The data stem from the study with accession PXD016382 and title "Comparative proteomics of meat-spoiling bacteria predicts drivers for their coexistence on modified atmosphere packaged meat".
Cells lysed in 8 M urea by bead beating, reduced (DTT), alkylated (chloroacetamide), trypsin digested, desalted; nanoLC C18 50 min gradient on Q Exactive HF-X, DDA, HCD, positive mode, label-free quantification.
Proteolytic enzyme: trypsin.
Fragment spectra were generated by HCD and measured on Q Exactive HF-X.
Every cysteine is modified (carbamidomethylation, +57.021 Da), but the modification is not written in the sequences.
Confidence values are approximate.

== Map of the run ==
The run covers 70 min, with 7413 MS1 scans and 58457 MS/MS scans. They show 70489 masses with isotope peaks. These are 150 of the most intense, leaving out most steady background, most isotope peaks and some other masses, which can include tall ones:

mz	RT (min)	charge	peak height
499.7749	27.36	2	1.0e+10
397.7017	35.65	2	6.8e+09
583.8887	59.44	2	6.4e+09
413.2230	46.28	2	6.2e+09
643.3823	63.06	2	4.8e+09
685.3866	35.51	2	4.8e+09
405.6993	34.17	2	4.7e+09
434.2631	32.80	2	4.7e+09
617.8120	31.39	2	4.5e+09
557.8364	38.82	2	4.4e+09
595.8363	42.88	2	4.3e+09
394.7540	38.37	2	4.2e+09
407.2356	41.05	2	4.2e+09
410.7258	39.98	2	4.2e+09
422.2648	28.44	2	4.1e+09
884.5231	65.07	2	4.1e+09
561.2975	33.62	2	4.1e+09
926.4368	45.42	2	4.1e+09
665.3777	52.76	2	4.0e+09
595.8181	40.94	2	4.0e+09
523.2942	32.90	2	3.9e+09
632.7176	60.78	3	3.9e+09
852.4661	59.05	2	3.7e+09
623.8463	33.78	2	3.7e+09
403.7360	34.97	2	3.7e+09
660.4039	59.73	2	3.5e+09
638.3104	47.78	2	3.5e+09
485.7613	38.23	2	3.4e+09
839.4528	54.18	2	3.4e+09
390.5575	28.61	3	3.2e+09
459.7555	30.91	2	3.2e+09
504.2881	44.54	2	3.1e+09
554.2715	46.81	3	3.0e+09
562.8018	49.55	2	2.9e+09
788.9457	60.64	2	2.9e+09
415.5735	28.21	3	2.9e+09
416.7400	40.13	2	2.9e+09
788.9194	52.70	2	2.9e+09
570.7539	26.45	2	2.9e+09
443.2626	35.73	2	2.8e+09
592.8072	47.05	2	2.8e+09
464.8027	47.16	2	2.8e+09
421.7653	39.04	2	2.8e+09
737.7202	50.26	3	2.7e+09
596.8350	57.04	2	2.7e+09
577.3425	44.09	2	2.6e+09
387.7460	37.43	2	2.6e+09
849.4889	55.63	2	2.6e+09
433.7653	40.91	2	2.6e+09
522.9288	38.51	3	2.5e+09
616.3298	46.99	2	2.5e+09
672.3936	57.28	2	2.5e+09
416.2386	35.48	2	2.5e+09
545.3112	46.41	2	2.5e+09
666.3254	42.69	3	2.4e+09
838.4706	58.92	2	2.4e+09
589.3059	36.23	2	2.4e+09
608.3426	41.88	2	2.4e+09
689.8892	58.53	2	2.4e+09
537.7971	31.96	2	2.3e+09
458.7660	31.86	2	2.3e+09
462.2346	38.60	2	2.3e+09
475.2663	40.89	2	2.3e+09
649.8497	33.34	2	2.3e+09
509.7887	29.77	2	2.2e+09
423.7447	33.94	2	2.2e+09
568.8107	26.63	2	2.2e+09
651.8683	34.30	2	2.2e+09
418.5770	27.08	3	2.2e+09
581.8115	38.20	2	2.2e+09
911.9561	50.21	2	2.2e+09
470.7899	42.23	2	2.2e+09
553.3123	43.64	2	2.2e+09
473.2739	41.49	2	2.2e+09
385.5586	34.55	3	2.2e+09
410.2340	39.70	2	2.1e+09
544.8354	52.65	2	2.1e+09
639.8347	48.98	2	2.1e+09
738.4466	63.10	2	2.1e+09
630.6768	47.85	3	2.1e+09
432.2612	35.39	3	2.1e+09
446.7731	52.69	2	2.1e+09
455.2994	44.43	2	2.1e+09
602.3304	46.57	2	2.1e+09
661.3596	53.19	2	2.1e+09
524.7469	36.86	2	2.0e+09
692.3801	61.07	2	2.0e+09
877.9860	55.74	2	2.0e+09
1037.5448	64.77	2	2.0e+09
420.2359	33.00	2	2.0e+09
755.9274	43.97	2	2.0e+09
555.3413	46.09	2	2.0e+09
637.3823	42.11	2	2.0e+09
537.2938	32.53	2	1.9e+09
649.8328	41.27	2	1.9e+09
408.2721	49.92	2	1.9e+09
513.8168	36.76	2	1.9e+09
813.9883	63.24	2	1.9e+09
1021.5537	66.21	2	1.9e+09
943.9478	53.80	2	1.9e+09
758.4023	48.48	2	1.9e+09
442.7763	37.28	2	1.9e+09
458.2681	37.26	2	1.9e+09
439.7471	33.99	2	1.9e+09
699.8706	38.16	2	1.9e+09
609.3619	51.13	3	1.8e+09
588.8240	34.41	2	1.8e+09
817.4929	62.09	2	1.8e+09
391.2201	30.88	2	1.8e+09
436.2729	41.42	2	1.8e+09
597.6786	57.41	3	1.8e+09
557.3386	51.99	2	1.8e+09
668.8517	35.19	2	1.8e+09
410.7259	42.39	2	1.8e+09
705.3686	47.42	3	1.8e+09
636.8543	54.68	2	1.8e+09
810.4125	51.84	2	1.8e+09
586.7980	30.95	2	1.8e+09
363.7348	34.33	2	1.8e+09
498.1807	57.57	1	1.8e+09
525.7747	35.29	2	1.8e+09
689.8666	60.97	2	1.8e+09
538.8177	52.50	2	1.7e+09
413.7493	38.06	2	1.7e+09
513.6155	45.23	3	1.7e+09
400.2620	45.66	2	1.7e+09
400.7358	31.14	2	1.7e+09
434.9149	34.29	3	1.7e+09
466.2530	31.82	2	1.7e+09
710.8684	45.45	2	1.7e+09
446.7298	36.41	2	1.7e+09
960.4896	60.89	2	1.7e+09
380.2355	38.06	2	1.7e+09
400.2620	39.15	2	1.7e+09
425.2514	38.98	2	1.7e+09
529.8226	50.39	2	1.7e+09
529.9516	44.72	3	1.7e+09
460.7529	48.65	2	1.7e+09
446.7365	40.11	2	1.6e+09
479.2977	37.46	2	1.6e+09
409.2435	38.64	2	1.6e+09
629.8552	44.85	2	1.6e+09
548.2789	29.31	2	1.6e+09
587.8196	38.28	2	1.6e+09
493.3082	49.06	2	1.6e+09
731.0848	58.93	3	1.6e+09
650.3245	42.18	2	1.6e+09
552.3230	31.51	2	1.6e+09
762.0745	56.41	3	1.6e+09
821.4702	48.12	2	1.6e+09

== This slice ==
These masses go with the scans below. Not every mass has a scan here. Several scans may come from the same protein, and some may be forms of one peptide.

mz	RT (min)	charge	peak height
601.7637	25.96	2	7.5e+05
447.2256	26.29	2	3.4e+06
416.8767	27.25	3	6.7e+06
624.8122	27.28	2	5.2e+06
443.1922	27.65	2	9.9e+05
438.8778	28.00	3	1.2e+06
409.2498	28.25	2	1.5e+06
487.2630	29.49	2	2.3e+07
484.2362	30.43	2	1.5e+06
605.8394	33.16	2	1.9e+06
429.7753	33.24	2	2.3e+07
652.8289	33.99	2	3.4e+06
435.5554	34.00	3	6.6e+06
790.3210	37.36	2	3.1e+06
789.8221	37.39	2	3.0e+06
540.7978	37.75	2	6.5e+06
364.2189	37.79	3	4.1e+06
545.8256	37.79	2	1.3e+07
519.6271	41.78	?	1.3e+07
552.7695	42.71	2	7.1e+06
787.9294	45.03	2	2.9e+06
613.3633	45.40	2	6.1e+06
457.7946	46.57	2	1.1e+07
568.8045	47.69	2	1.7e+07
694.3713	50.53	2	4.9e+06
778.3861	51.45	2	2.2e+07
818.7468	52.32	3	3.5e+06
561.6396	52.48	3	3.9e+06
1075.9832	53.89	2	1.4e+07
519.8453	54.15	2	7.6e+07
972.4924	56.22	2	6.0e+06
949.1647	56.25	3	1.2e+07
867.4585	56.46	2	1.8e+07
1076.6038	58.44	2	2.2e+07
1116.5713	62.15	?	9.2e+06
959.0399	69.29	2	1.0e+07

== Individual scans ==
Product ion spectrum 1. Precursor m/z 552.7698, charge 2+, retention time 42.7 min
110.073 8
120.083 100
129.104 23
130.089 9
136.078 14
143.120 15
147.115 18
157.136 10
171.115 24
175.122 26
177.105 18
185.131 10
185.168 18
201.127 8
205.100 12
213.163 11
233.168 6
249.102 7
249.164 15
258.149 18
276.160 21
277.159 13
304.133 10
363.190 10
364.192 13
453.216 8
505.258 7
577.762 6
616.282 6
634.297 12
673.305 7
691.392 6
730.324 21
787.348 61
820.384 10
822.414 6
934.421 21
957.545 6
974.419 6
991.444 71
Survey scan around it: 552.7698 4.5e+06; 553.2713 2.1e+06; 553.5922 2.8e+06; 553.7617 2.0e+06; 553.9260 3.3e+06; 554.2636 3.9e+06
Sequences that fit:
1. IGFGGGYYDR | 0.99
Fragment annotation:
imm(F)	120.083
imm(Y)	136.078
a2	143.120
b2	171.115
y1	175.122
internal GF-CO	177.105
internal GF	205.100
y3	453.216
y4	616.282
y5	673.305
y6	730.324
y7	787.348
y8	934.421
y9-NH3	974.419
y9	991.444

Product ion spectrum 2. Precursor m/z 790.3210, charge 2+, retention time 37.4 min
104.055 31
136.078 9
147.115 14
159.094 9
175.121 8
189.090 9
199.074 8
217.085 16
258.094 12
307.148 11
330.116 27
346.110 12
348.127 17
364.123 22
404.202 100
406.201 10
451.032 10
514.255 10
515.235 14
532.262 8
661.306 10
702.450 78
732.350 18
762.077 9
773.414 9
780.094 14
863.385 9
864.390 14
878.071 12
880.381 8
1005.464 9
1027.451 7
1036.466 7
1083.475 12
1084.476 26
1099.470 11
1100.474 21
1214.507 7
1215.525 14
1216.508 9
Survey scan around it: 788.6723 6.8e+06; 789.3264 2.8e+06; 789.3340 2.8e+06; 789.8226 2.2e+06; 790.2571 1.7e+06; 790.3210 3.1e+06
Sequences that fit:
1. DTM[+15.9949]MGYMAEQPCK picked at isotope +2 | 0.90
2. DTMM[+15.9949]GYMAEQPCK picked at isotope +2 | 0.10
The fragments leave the site open.
Fragment annotation (top candidate):
imm(M)	104.055
imm(Y)	136.078
y1	147.115
a2	189.090
b2-H2O	199.074
b2	217.085
internal PC	258.094
y2	307.148
b3-H2O	346.110
b3	364.123
y3	404.202
y4-H2O	514.255
y4-NH3	515.235
y4	532.262
y5	661.306
y6	732.350
y7	863.385
y7 13C	864.390
y9	1083.475
y9 13C	1084.476
y10	1214.507

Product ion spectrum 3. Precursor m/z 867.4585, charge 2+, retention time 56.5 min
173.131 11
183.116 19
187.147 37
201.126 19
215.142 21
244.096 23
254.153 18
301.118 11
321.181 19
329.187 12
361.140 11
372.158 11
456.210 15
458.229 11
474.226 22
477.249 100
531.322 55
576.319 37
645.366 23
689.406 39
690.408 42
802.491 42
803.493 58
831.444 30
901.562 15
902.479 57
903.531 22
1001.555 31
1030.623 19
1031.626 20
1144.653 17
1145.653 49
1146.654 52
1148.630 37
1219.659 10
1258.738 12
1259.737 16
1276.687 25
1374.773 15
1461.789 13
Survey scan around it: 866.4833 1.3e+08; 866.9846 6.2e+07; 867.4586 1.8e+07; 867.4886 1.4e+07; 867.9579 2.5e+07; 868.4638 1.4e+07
Sequences that fit:
1. TLNEGAFVAWNPISSK | 0.99
Fragment annotation:
a2	187.147
b2	215.142
internal NEG	301.118
y3	321.181
b3	329.187
internal NEGA	372.158
b4	458.229
y5	531.322
y6	645.366
y7	831.444
y8	902.479
y9	1001.555
y10	1148.630
y11	1219.659
y12	1276.687
Probably mixed in: LSASDIDQVILVGGSTR/2 at m/z 865.98, with b2 201.126, b5 474.226, y5 477.249, y6 576.319, y7 689.406, y8 802.491, y9 901.562, y11 1144.653

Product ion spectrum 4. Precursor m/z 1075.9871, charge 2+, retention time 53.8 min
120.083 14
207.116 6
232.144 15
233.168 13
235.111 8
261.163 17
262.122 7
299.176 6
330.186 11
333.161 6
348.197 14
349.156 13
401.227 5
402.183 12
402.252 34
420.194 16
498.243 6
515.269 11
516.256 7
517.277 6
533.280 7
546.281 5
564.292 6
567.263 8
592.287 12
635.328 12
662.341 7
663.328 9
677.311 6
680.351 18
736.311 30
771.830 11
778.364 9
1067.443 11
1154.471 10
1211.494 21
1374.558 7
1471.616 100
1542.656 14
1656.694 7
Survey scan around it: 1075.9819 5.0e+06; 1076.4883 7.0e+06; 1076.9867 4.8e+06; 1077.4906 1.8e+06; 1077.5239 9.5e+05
Sequences that fit:
1. LFSFNAPYGSCETCDGLGR | 0.99
Fragment annotation:
imm(F)	120.083
internal FS-CO	207.116
y2	232.144
a2	233.168
internal FS	235.111
b2	261.163
internal FN	262.122
b3-H2O	330.186
internal FNA	333.161
b3	348.197
internal SFN	349.156
y4	402.252
internal SFNA	420.194
y5	517.277
b5-NH3	592.287
b6-H2O	662.341
b6-NH3	663.328
y6	677.311
b6	680.351
y13++	736.311
y14++	771.830
y7	778.364
y9	1067.443
y10	1154.471
y11	1211.494
y12	1374.558
y13	1471.616
y14	1542.656
y15	1656.694

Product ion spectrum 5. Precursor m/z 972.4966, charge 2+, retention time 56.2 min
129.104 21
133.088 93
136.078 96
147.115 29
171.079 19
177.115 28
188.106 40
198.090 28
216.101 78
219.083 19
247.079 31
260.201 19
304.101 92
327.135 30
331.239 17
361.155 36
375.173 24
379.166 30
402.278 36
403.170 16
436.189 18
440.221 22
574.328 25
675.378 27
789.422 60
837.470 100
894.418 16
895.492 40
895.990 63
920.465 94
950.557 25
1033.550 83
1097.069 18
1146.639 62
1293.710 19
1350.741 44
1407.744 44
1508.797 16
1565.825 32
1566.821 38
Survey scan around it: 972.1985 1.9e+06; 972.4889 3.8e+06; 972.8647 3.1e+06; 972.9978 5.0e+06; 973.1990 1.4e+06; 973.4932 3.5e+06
Sequences that fit:
1. NTYGTGGFLLMNTGDAAIK | 0.99
Fragment annotation:
y1-H2O	129.104
imm(Y)	136.078
y1	147.115
a2	188.106
b2-H2O	198.090
b2	216.101
y2	260.201
y3	331.239
b3-H2O	361.155
b3	379.166
y4	402.278
b4	436.189
y6	574.328
y7	675.378
y8	789.422
b9-NH3	894.418
y9	920.465
y10	1033.550
y11	1146.639
y12	1293.710
y13	1350.741
y14	1407.744
y15	1508.797
y16	1565.825
y16 13C	1566.821

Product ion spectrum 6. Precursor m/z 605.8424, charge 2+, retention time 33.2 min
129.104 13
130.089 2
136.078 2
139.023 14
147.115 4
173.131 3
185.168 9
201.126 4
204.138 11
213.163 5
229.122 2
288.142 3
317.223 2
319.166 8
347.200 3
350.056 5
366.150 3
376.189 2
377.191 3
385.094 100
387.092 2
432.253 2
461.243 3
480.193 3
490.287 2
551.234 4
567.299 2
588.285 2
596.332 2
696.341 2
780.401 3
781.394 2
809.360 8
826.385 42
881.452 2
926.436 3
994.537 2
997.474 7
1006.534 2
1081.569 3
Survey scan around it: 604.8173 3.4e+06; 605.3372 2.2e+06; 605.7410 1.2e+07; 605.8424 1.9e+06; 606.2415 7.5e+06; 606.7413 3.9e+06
Sequences that fit: unidentified

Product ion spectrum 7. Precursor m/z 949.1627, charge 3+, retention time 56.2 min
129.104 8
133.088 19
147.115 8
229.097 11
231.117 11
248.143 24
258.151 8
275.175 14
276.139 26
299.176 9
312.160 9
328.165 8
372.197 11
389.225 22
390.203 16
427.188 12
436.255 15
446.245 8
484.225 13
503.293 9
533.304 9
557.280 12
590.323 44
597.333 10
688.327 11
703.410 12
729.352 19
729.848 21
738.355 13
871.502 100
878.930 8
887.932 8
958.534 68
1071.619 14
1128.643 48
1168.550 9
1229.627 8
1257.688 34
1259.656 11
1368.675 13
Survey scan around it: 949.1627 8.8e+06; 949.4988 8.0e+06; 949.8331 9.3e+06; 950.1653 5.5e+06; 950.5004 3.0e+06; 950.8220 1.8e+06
Sequences that fit:
1. QFLGQMDKPDVDTIEGLSPAISIDQK | 0.99
Fragment annotation:
y1-H2O	129.104
y1	147.115
a2	248.143
y2-NH3	258.151
y2	275.175
b2	276.139
internal LGQ	299.176
internal PDV	312.160
b3-NH3	372.197
b3	389.225
y3	390.203
internal PDVD	427.188
y8++	436.255
b4	446.245
y4	503.293
b5-NH3	557.280
y5	590.323
internal PAISID	597.333
b6-NH3	688.327
y6	703.410
b13-H2O++	729.352
b13-NH3++	729.848
b13++	738.355
y8	871.502
b16-H2O++	878.930
b16++	887.932
y9	958.534
y10	1071.619
y11	1128.643
y12	1257.688

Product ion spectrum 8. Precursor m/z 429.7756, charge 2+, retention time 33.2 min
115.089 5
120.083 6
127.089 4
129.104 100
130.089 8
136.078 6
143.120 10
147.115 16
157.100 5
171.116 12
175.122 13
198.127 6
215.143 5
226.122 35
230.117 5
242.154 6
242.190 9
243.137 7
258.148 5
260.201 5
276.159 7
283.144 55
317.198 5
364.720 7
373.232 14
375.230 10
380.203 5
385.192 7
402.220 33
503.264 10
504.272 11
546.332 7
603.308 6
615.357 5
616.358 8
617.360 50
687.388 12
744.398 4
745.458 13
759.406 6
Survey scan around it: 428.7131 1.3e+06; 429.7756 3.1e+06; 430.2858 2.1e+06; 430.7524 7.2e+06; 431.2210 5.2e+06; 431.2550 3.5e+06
Sequences that fit:
1. LKIEVEK | 0.90
Fragment annotation:
y1-H2O	129.104
y1-NH3	130.089
y1	147.115
b2	242.190
y2-H2O	258.148
y2	276.159
y6-NH3++	364.720
y6++	373.232
y3	375.230
y4	504.272
y5	617.360
y6	745.458

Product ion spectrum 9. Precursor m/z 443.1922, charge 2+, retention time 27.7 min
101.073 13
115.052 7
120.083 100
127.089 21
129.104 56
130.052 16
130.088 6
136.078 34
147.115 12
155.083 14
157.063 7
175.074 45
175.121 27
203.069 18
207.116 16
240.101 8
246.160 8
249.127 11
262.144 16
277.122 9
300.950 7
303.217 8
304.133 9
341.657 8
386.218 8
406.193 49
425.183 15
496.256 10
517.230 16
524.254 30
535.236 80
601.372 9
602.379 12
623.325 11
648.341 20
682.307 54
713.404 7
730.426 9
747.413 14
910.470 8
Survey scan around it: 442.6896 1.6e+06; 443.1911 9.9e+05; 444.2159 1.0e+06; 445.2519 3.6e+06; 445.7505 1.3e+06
Sequences that fit:
1. DSFECAR picked at isotope +1 | 0.99
Fragment annotation:
imm(F)	120.083
a2	175.074
y1	175.121
b2	203.069
y2	246.160
internal FE-CO	249.127
internal FE	277.122
y5++	341.657
y3	406.193
y4-H2O	517.230
y4	535.236
y5	682.307

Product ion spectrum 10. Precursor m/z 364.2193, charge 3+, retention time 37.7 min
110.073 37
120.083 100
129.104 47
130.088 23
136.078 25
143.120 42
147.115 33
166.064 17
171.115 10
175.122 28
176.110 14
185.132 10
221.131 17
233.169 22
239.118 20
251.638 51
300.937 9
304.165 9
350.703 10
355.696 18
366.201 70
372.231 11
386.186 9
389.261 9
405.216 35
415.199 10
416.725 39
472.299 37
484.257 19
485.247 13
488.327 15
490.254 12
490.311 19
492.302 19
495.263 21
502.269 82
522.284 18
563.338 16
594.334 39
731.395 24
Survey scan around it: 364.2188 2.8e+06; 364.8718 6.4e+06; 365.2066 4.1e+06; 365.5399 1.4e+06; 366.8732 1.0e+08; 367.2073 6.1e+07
Sequences that fit:
1. KFITVPTER | 0.99
Fragment annotation:
imm(F)	120.083
y1	175.122
y4++	251.638
y2	304.165
b3-NH3	372.231
b3	389.261
y3	405.216
b4-H2O	472.299
y4-H2O	484.257
y4-NH3	485.247
b4	490.311
y4	502.269

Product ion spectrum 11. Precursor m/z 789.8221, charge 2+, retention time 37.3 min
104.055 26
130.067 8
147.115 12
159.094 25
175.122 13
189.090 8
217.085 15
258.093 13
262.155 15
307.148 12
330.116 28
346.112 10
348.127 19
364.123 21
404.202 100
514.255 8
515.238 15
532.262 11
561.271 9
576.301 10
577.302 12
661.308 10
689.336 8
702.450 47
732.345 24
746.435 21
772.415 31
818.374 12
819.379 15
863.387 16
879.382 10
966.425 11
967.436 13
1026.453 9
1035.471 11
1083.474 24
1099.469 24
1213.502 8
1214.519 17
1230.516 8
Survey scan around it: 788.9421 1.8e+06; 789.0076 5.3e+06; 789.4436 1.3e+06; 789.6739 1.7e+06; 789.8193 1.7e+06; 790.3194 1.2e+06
Sequences that fit:
1. DTM[+15.9949]MGYMAEQPCK picked at isotope +1 | 0.80
2. DTMM[+15.9949]GYMAEQPCK picked at isotope +1 | 0.20
The fragments leave the site open.
Fragment annotation (top candidate):
imm(M)	104.055
y1	147.115
a2	189.090
b2	217.085
internal PC	258.093
y2	307.148
b3-H2O	346.112
b3	364.123
y3	404.202
y4-H2O	514.255
y4-NH3	515.238
y4	532.262
y5	661.308
y6	732.345
y7	863.387
y8	1026.453
y9	1083.474
y10	1214.519

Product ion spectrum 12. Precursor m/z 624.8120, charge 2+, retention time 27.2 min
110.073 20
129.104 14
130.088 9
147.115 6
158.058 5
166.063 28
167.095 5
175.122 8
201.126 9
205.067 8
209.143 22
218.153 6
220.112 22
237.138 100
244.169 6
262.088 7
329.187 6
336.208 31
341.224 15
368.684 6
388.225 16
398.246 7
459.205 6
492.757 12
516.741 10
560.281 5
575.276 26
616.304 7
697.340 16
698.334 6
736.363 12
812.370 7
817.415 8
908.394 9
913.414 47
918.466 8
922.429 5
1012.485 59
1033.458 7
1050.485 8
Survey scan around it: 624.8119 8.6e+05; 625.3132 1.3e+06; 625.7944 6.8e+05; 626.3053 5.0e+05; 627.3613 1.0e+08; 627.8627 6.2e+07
Sequences that fit:
1. VHVTDYSNASR | 0.99
Fragment annotation:
imm(H)	110.073
y1	175.122
internal VT	201.126
a2	209.143
b2	237.138
b3	336.208
y10++	575.276
parent-NH3++	616.304
y6	697.340
y7	812.370
y8	913.414
y9	1012.485

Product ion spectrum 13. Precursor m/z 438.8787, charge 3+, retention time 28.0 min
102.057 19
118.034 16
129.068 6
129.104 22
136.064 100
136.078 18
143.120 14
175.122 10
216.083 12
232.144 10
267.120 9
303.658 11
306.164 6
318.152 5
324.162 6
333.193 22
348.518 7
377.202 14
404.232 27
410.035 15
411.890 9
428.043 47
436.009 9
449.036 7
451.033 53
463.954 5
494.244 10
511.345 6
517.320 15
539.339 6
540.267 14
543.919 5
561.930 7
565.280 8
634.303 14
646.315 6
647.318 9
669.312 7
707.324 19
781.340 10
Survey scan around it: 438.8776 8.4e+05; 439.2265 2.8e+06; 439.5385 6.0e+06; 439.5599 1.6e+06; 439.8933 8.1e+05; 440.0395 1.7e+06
Sequences that fit:
1. KASETEEYAMR | 0.90
Fragment annotation:
imm(E)	102.057
imm(Y)	136.078
y1	175.122
y2	306.164
y3	377.202
y4	540.267
b6	646.315
y5	669.312

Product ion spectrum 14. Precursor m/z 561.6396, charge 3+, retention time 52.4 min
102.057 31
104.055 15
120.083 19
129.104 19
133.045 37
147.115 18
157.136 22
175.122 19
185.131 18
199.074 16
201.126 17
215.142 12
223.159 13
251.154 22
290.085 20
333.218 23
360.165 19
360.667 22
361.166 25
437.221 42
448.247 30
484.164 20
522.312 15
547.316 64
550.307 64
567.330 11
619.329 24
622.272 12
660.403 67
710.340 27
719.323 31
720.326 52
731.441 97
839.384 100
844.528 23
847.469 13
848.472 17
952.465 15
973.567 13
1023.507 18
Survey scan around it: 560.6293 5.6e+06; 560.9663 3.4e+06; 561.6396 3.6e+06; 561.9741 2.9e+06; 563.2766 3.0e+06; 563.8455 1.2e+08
Sequences that fit:
1. HIGEICELAIVDSVK | 0.99
Fragment annotation:
imm(E)	102.057
y1-H2O	129.104
imm(C(cam))	133.045
y1	147.115
internal LA-CO	157.136
internal LA	185.131
a2	223.159
b2	251.154
internal CE	290.085
y3	333.218
b4	437.221
y4	448.247
a5	522.312
y5	547.316
b5	550.307
y6	660.403
b6	710.340
y7	731.441
b7	839.384
y8	844.528
b8	952.465
y9	973.567
b9	1023.507

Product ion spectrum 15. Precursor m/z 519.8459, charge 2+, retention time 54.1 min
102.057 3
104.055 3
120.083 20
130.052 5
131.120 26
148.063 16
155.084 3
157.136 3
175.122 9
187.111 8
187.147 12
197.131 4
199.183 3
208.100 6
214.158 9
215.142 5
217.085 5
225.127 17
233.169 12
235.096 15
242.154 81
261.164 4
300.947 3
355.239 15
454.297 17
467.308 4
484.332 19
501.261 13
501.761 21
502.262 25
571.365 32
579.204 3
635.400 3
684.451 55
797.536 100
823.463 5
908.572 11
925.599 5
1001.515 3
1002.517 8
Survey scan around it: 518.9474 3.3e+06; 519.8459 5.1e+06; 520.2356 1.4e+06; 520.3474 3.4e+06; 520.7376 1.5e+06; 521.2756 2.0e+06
Sequences that fit:
1. IQILSPLVR | 0.99
Fragment annotation:
y1	175.122
a2	214.158
b2-NH3	225.127
b2	242.154
b3	355.239
y8-H2O++	454.297
y4-NH3	467.308
y4	484.332
y5	571.365
y6	684.451
y7	797.536
y8-NH3	908.572
y8	925.599

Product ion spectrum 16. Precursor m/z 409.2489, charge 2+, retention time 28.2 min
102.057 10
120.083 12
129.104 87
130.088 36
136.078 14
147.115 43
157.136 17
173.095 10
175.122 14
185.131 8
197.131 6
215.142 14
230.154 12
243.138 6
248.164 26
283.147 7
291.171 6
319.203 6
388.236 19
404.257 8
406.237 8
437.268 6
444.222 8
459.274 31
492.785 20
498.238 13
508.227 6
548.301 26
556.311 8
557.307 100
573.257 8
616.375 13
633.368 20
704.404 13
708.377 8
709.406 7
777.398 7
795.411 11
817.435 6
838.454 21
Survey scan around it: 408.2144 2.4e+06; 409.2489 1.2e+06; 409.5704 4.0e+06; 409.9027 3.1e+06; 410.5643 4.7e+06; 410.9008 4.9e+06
Sequences that fit:
1. LATQIGSK | 0.99
Fragment annotation:
y1-H2O	129.104
y1-NH3	130.088
y1	147.115
a2	157.136
b2	185.131
y3	291.171
y4	404.257
y6	633.368
y7	704.404

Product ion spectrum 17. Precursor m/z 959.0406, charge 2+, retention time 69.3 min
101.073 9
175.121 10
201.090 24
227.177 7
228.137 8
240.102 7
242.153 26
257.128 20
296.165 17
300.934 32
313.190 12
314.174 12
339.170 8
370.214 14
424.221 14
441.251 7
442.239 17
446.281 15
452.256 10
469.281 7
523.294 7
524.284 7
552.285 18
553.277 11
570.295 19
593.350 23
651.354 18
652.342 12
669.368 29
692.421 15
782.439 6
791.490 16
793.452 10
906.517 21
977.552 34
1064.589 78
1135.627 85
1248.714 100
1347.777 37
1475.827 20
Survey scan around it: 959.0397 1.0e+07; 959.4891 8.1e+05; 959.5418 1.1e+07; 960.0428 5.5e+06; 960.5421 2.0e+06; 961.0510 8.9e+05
Sequences that fit:
1. EALQQVLASADVVFSALR | 0.99
Fragment annotation:
imm(Q)	101.073
y1	175.121
b2	201.090
internal QV	228.137
internal LQ	242.153
internal QQ	257.128
b3-H2O	296.165
internal ALQ	313.190
b3	314.174
internal LQQ	370.214
b4-H2O	424.221
internal ALQQ	441.251
b4	442.239
y4	446.281
internal LQQV	469.281
y10-NH3++	524.284
b5-H2O	552.285
b5-NH3	553.277
b5	570.295
y5	593.350
b6-H2O	651.354
b6-NH3	652.342
b6	669.368
y6	692.421
y7	791.490
y15-H2O++	793.452
y8	906.517
y9	977.552
y10	1064.589
y11	1135.627
y12	1248.714
y13	1347.777
y14	1475.827

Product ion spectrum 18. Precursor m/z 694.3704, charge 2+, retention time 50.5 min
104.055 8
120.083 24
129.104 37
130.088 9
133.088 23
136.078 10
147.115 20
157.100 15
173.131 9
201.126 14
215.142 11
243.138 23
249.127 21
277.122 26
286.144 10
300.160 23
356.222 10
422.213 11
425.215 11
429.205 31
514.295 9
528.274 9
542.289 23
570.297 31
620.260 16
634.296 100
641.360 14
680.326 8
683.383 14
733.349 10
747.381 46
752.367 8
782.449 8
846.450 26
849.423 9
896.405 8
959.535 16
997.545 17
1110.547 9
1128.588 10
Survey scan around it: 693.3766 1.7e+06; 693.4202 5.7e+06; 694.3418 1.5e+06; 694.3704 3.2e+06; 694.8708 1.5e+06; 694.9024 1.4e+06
Sequences that fit:
1. ADIELVIPDM[+15.9949]QK | 0.99
Fragment annotation:
imm(M)	104.055
y1-H2O	129.104
y1-NH3	130.088
y1	147.115
internal IE-CO	215.142
internal IE	243.138
b3	300.160
internal IEL	356.222
y3	422.213
b4	429.205
a5	514.295
b5	542.289
y5-CH4SO	570.297
y5	634.296
b6	641.360
y6-CH4SO	683.383
y6	747.381
y7-CH4SO	782.449
y7	846.450
y8	959.535
Probably mixed in: GVEIEAVHFYSPPYTSER/3 at m/z 694.35, with b2 157.100, b3 286.144, b5 528.274, y6 752.367, y7 849.423

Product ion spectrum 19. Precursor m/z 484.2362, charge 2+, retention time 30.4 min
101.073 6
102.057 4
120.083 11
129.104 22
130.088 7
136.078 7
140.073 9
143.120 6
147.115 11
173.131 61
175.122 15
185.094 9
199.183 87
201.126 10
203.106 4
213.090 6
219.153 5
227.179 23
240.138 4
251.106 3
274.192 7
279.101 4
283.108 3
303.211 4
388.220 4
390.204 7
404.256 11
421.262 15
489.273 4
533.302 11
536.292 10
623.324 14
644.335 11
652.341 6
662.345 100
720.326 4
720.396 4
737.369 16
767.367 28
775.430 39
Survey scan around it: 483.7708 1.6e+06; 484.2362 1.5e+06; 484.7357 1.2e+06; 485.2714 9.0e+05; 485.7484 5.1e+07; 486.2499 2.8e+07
Sequences that fit:
1. ETNSDFVR | 0.99
Fragment annotation:
a1	102.057
imm(F)	120.083
y1	175.122
a2	203.106
b2-H2O	213.090
y2	274.192
y3	421.262
y4	536.292
y5	623.324
y6	737.369
Probably mixed in: TVDYVNEK/2 at m/z 484.25, with y1 147.115, b2 201.126, y3 390.204, y4 489.273, y5 652.341, y6 767.367

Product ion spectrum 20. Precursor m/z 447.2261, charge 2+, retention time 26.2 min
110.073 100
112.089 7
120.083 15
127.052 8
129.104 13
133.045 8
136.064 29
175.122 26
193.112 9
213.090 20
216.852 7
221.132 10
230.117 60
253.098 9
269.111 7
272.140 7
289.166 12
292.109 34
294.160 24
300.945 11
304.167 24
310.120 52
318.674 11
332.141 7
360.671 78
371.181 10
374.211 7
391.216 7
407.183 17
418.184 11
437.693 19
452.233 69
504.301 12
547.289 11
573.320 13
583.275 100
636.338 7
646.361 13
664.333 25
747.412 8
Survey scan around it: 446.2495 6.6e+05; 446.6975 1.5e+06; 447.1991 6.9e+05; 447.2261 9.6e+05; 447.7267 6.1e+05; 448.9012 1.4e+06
Sequences that fit:
1. VGHPICPN | 0.95
Fragment annotation:
imm(H)	110.073
a2	129.104
imm(C(cam))	133.045
y2-NH3	213.090
y2	230.117
b3	294.160
internal PIC	371.181
b4	391.216
b5	504.301
a6	636.338
b6	664.333

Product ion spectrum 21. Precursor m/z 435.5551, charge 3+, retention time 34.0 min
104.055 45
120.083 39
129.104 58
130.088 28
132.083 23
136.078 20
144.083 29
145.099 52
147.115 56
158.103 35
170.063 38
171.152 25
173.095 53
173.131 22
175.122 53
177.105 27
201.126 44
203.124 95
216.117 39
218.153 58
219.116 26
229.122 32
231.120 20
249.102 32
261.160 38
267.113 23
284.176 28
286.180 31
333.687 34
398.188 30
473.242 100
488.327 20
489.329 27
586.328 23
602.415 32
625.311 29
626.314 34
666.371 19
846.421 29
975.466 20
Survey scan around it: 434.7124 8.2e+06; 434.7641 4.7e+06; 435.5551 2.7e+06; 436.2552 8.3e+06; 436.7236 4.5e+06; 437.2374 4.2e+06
Sequences that fit:
1. MVVEAQESFHK | 0.99
Fragment annotation:
imm(M)	104.055
imm(F)	120.083
y1-H2O	129.104
y1-NH3	130.088
y1	147.115
a2	203.124
b2	231.120
y2	284.176
y7	846.421
y8	975.466

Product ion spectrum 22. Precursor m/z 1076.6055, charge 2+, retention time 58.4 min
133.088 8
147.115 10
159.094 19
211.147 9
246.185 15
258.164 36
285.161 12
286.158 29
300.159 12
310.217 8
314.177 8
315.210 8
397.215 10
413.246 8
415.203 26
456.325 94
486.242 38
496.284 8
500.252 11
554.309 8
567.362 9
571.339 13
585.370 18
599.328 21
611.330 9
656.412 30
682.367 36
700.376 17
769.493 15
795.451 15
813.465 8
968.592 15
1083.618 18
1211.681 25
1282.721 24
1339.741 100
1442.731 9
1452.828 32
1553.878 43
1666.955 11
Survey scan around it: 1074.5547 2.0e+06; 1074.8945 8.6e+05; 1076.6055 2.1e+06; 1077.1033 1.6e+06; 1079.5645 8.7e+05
Sequences that fit:
1. WVEALTLGAQDAQIAEPIVK | 0.98
Fragment annotation:
y1	147.115
imm(W)	159.094
internal PI	211.147
y2	246.185
a2	258.164
b2	286.158
internal VEA	300.159
internal PIV	310.217
internal EAL	314.177
internal VEAL	413.246
b3	415.203
y4	456.325
b4	486.242
y5-H2O	567.362
y5	585.370
b5	599.328
y6	656.412
b6-H2O	682.367
b6	700.376
y7	769.493
b7-H2O	795.451
b7	813.465
y9	968.592
y10	1083.618
y11	1211.681
y12	1282.721
y13	1339.741
y14	1452.828
y15	1553.878
y16	1666.955

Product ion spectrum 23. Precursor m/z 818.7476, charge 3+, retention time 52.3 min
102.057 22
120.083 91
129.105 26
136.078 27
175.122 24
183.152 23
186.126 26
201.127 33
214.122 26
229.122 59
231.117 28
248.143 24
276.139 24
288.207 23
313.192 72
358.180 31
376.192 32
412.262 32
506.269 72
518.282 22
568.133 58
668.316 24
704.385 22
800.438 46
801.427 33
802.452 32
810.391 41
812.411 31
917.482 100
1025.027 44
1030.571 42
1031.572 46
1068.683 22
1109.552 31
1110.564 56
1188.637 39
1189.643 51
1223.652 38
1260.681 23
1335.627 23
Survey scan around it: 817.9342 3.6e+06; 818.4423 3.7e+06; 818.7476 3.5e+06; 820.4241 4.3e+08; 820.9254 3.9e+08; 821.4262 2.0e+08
Sequences that fit:
1. QFEPIEGTEKEELLYEGWQK picked at isotope +1 | 0.35
Fragment annotation:
imm(F)	120.083
imm(Y)	136.078
a2	248.143
b2	276.139
y4	518.282
y6	810.391
parent-H2O+++	812.411
y17++	1025.027

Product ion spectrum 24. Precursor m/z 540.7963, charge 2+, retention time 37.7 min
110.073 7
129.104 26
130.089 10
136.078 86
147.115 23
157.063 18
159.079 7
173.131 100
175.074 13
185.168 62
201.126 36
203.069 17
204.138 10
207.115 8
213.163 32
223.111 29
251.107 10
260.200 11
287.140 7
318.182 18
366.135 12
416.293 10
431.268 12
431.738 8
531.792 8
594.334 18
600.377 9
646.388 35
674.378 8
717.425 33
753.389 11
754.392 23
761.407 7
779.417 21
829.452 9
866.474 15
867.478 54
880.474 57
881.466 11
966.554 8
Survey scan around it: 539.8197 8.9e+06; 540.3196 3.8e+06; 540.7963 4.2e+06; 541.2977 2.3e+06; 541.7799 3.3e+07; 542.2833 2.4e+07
Sequences that fit:
1. SLTGQYLNGK | 0.99
Fragment annotation:
y1-H2O	129.104
y1-NH3	130.089
imm(Y)	136.078
y1	147.115
a2	173.131
b2	201.126
y2	204.138
internal TGQ	287.140
y3	318.182
y4	431.268
parent-H2O++	531.792
y5	594.334
y7	779.417
y8	880.474
Probably mixed in: SDYATEGVLK/2 at m/z 541.78, with b2 203.069, y2 260.200, b3 366.135, y4 416.293, y6 646.388, y7 717.425

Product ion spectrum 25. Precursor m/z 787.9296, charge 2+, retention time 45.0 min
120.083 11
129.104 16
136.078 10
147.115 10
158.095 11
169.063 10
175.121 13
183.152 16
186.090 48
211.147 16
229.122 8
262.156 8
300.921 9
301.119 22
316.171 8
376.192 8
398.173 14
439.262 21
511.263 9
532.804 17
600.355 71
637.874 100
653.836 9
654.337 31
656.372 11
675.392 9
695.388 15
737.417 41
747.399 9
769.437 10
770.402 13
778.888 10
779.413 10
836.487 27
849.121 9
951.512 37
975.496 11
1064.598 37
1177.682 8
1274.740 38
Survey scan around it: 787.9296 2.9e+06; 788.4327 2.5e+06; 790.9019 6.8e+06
Sequences that fit:
1. NADPILDVHPQISR | 0.99
Fragment annotation:
a2	158.095
b2-NH3	169.063
y1	175.121
internal PI-CO	183.152
b2	186.090
internal PI	211.147
internal LD	229.122
y2	262.156
b3	301.119
b4	398.173
internal DPIL	439.262
b5	511.263
y9++	532.804
y5	600.355
y11++	637.874
internal PILDVH	675.392
y12++	695.388
y6	737.417
parent-NH3++	779.413
y7	836.487
y8	951.512
b9	975.496
y9	1064.598
y10	1177.682
y11	1274.740

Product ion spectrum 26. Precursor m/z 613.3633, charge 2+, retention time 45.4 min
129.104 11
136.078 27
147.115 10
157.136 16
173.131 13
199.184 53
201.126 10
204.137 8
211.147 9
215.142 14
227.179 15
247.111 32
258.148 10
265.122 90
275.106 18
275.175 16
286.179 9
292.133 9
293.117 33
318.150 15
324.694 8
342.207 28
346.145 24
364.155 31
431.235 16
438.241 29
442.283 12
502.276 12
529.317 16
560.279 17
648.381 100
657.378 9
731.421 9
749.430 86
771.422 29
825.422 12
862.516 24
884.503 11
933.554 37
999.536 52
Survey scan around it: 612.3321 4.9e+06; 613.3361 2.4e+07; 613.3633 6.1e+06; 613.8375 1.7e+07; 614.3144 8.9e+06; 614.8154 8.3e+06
Sequences that fit:
1. IIDINQSPIGR | 0.90
Fragment annotation:
a2	199.184
b2	227.179
b3	342.207
y4	442.283
y5	529.317
y6	657.378
y7	771.422
y8	884.503
y9	999.536

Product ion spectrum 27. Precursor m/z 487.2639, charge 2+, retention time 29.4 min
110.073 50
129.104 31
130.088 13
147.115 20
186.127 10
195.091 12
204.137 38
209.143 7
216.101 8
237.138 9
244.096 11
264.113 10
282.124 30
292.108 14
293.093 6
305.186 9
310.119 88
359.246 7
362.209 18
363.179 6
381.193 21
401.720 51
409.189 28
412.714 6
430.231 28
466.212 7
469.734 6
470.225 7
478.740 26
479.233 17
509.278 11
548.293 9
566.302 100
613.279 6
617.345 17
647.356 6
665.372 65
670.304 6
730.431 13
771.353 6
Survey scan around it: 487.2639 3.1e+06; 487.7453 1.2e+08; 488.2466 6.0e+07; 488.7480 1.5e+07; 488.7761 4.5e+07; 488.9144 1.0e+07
Sequences that fit:
1. NEISVQGAR | 0.90
Fragment annotation:
a2	216.101
b2	244.096
y8++	430.231
parent-NH3++	478.740
y6	617.345
y7	730.431

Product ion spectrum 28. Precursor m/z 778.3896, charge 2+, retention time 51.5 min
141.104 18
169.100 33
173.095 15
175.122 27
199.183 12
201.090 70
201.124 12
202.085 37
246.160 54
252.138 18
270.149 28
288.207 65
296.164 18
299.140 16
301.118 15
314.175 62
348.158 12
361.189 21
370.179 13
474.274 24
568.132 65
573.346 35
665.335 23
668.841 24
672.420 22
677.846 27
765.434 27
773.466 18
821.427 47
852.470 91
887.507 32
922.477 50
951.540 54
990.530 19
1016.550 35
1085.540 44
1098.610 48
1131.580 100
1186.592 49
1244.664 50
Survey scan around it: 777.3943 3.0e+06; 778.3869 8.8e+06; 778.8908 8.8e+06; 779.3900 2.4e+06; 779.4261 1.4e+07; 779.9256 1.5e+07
Sequences that fit:
1. SNPATYTGVFDDIR | 0.90
Fragment annotation:
y1	175.122
b2	202.085
internal PAT-H2O	252.138
internal PAT	270.149
y2	288.207
b3	299.140
b4	370.179
y5	665.335
y12-H2O++	668.841
y12++	677.846
y7	821.427
y8	922.477
y9	1085.540
y10	1186.592

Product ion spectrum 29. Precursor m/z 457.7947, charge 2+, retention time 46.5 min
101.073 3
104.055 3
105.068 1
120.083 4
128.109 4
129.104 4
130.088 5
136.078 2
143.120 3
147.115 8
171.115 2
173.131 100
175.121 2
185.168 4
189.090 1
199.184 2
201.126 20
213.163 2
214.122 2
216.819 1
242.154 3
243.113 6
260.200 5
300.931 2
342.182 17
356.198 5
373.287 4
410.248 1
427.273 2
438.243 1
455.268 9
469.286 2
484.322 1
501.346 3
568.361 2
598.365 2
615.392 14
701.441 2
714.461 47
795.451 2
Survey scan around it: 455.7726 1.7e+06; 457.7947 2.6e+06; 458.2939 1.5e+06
Sequences that fit:
1. SIVNQIIK | 0.99
Fragment annotation:
imm(Q)	101.073
y1-H2O	129.104
y1-NH3	130.088
y1	147.115
a2	173.131
internal IV-CO	185.168
b2	201.126
internal IV	213.163
internal VN	214.122
internal QI	242.154
internal NQ	243.113
y2	260.200
internal VNQ	342.182
internal NQI	356.198
y3	373.287
internal IVNQ	455.268
internal NQII	469.286
y4-NH3	484.322
y4	501.346
y5-NH3	598.365
y5	615.392
y6	714.461

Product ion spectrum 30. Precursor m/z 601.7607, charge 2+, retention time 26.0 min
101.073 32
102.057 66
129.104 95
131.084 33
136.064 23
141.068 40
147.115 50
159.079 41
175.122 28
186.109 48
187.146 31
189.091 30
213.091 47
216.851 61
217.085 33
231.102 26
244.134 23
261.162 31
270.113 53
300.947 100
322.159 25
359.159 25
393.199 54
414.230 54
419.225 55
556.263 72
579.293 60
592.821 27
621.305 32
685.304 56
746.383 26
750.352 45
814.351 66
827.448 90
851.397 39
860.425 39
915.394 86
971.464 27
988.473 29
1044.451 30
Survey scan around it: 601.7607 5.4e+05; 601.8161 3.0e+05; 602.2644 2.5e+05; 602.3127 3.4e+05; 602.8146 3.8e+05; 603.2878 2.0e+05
Sequences that fit:
1. ASETEEYAM[+15.9949]R | 0.99
Fragment annotation:
imm(E)	102.057
a2	131.084
b2-H2O	141.068
b2	159.079
y1	175.122
b3-H2O	270.113
y2	322.159
y3	393.199
y4	556.263
y5-CH4SO	621.305
y5	685.304
y6-CH4SO	750.352
y6	814.351
y7-CH4SO	851.397
y7	915.394
y8	1044.451

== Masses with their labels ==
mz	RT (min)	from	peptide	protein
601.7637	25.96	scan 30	ASETEEYAM[+15.9949]R	a variant or close relative of glpK
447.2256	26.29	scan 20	VGHPICPN	uvrA
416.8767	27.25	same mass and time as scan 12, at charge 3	VHVTDYSNASR	a variant or close relative of glpK
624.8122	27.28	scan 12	VHVTDYSNASR	a variant or close relative of glpK
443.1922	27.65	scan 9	DSFECAR picked at isotope +1	hemA
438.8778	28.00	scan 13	KASETEEYAMR	a variant or close relative of glpK
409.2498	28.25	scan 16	LATQIGSK	uvrA
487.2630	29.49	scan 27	NEISVQGAR	uvrA
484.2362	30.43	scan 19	ETNSDFVR	uvrA
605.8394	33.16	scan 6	unknown	-
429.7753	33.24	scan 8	LKIEVEK	-
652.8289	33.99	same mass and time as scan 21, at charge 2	MVVEAQESFHK	hemA
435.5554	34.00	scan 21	MVVEAQESFHK	hemA
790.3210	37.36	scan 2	DTM[+15.9949]MGYMAEQPCK picked at isotope +2 (site uncertain)	uvrA
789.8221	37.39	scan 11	DTM[+15.9949]MGYMAEQPCK picked at isotope +1 (site uncertain)	uvrA
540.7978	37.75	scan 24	SLTGQYLNGK	uvrA
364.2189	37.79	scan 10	KFITVPTER	uvrA
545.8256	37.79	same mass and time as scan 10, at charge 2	KFITVPTER	uvrA
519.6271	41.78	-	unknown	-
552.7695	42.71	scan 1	IGFGGGYYDR	5-formyltetrahydrofolate cyclo-ligase (A0A1D2LGT9)
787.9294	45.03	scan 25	NADPILDVHPQISR	hemA
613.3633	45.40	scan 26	IIDINQSPIGR	uvrA
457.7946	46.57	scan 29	SIVNQIIK	hemA
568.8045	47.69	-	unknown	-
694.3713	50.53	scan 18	ADIELVIPDM[+15.9949]QK	uvrA
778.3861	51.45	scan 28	SNPATYTGVFDDIR	uvrA
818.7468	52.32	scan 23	QFEPIEGTEKEELLYEGWQK picked at isotope +1 (only a guess)	a variant or close relative of glpK, if the peptide is right
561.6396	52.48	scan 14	HIGEICELAIVDSVK	uvrA
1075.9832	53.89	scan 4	LFSFNAPYGSCETCDGLGR	uvrA
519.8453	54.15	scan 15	IQILSPLVR	uvrA
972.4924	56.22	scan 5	NTYGTGGFLLMNTGDAAIK	glpK
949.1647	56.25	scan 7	QFLGQMDKPDVDTIEGLSPAISIDQK	uvrA
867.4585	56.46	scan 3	TLNEGAFVAWNPISSK	uvrA
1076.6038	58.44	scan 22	WVEALTLGAQDAQIAEPIVK	uvrA
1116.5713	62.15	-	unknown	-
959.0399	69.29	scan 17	EALQQVLASADVVFSALR	hemA

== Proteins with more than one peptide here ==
- Scans 2, 3, 4, 7, 10, 11, 14, 15, 16, 18, 19, 20, 22, 24, 26, 27 and 28: 16 peptides of UvrABC system protein A (uvrA, A0A2X0SCH9). These scans cover residues 5-13, 66-91, 118-125, 151-159, 267-285, 289-316, 388-408, 428-462, 498-505, 587-605, 684-694 and 698-711 of its 956 residues.
- Scans 5, 12, 13 and 30: 4 peptides of Glycerol kinase (glpK, A0A1D2L3N7) or of its close relatives. Scan 23 may belong here too.
- Scans 9, 17, 21, 25 and 29: 5 peptides of Glutamyl-tRNA reductase (hemA, A0A1D2KTM0). These scans cover residues 123-129, 236-253, 281-294, 321-331 and 381-388 of its 430 residues.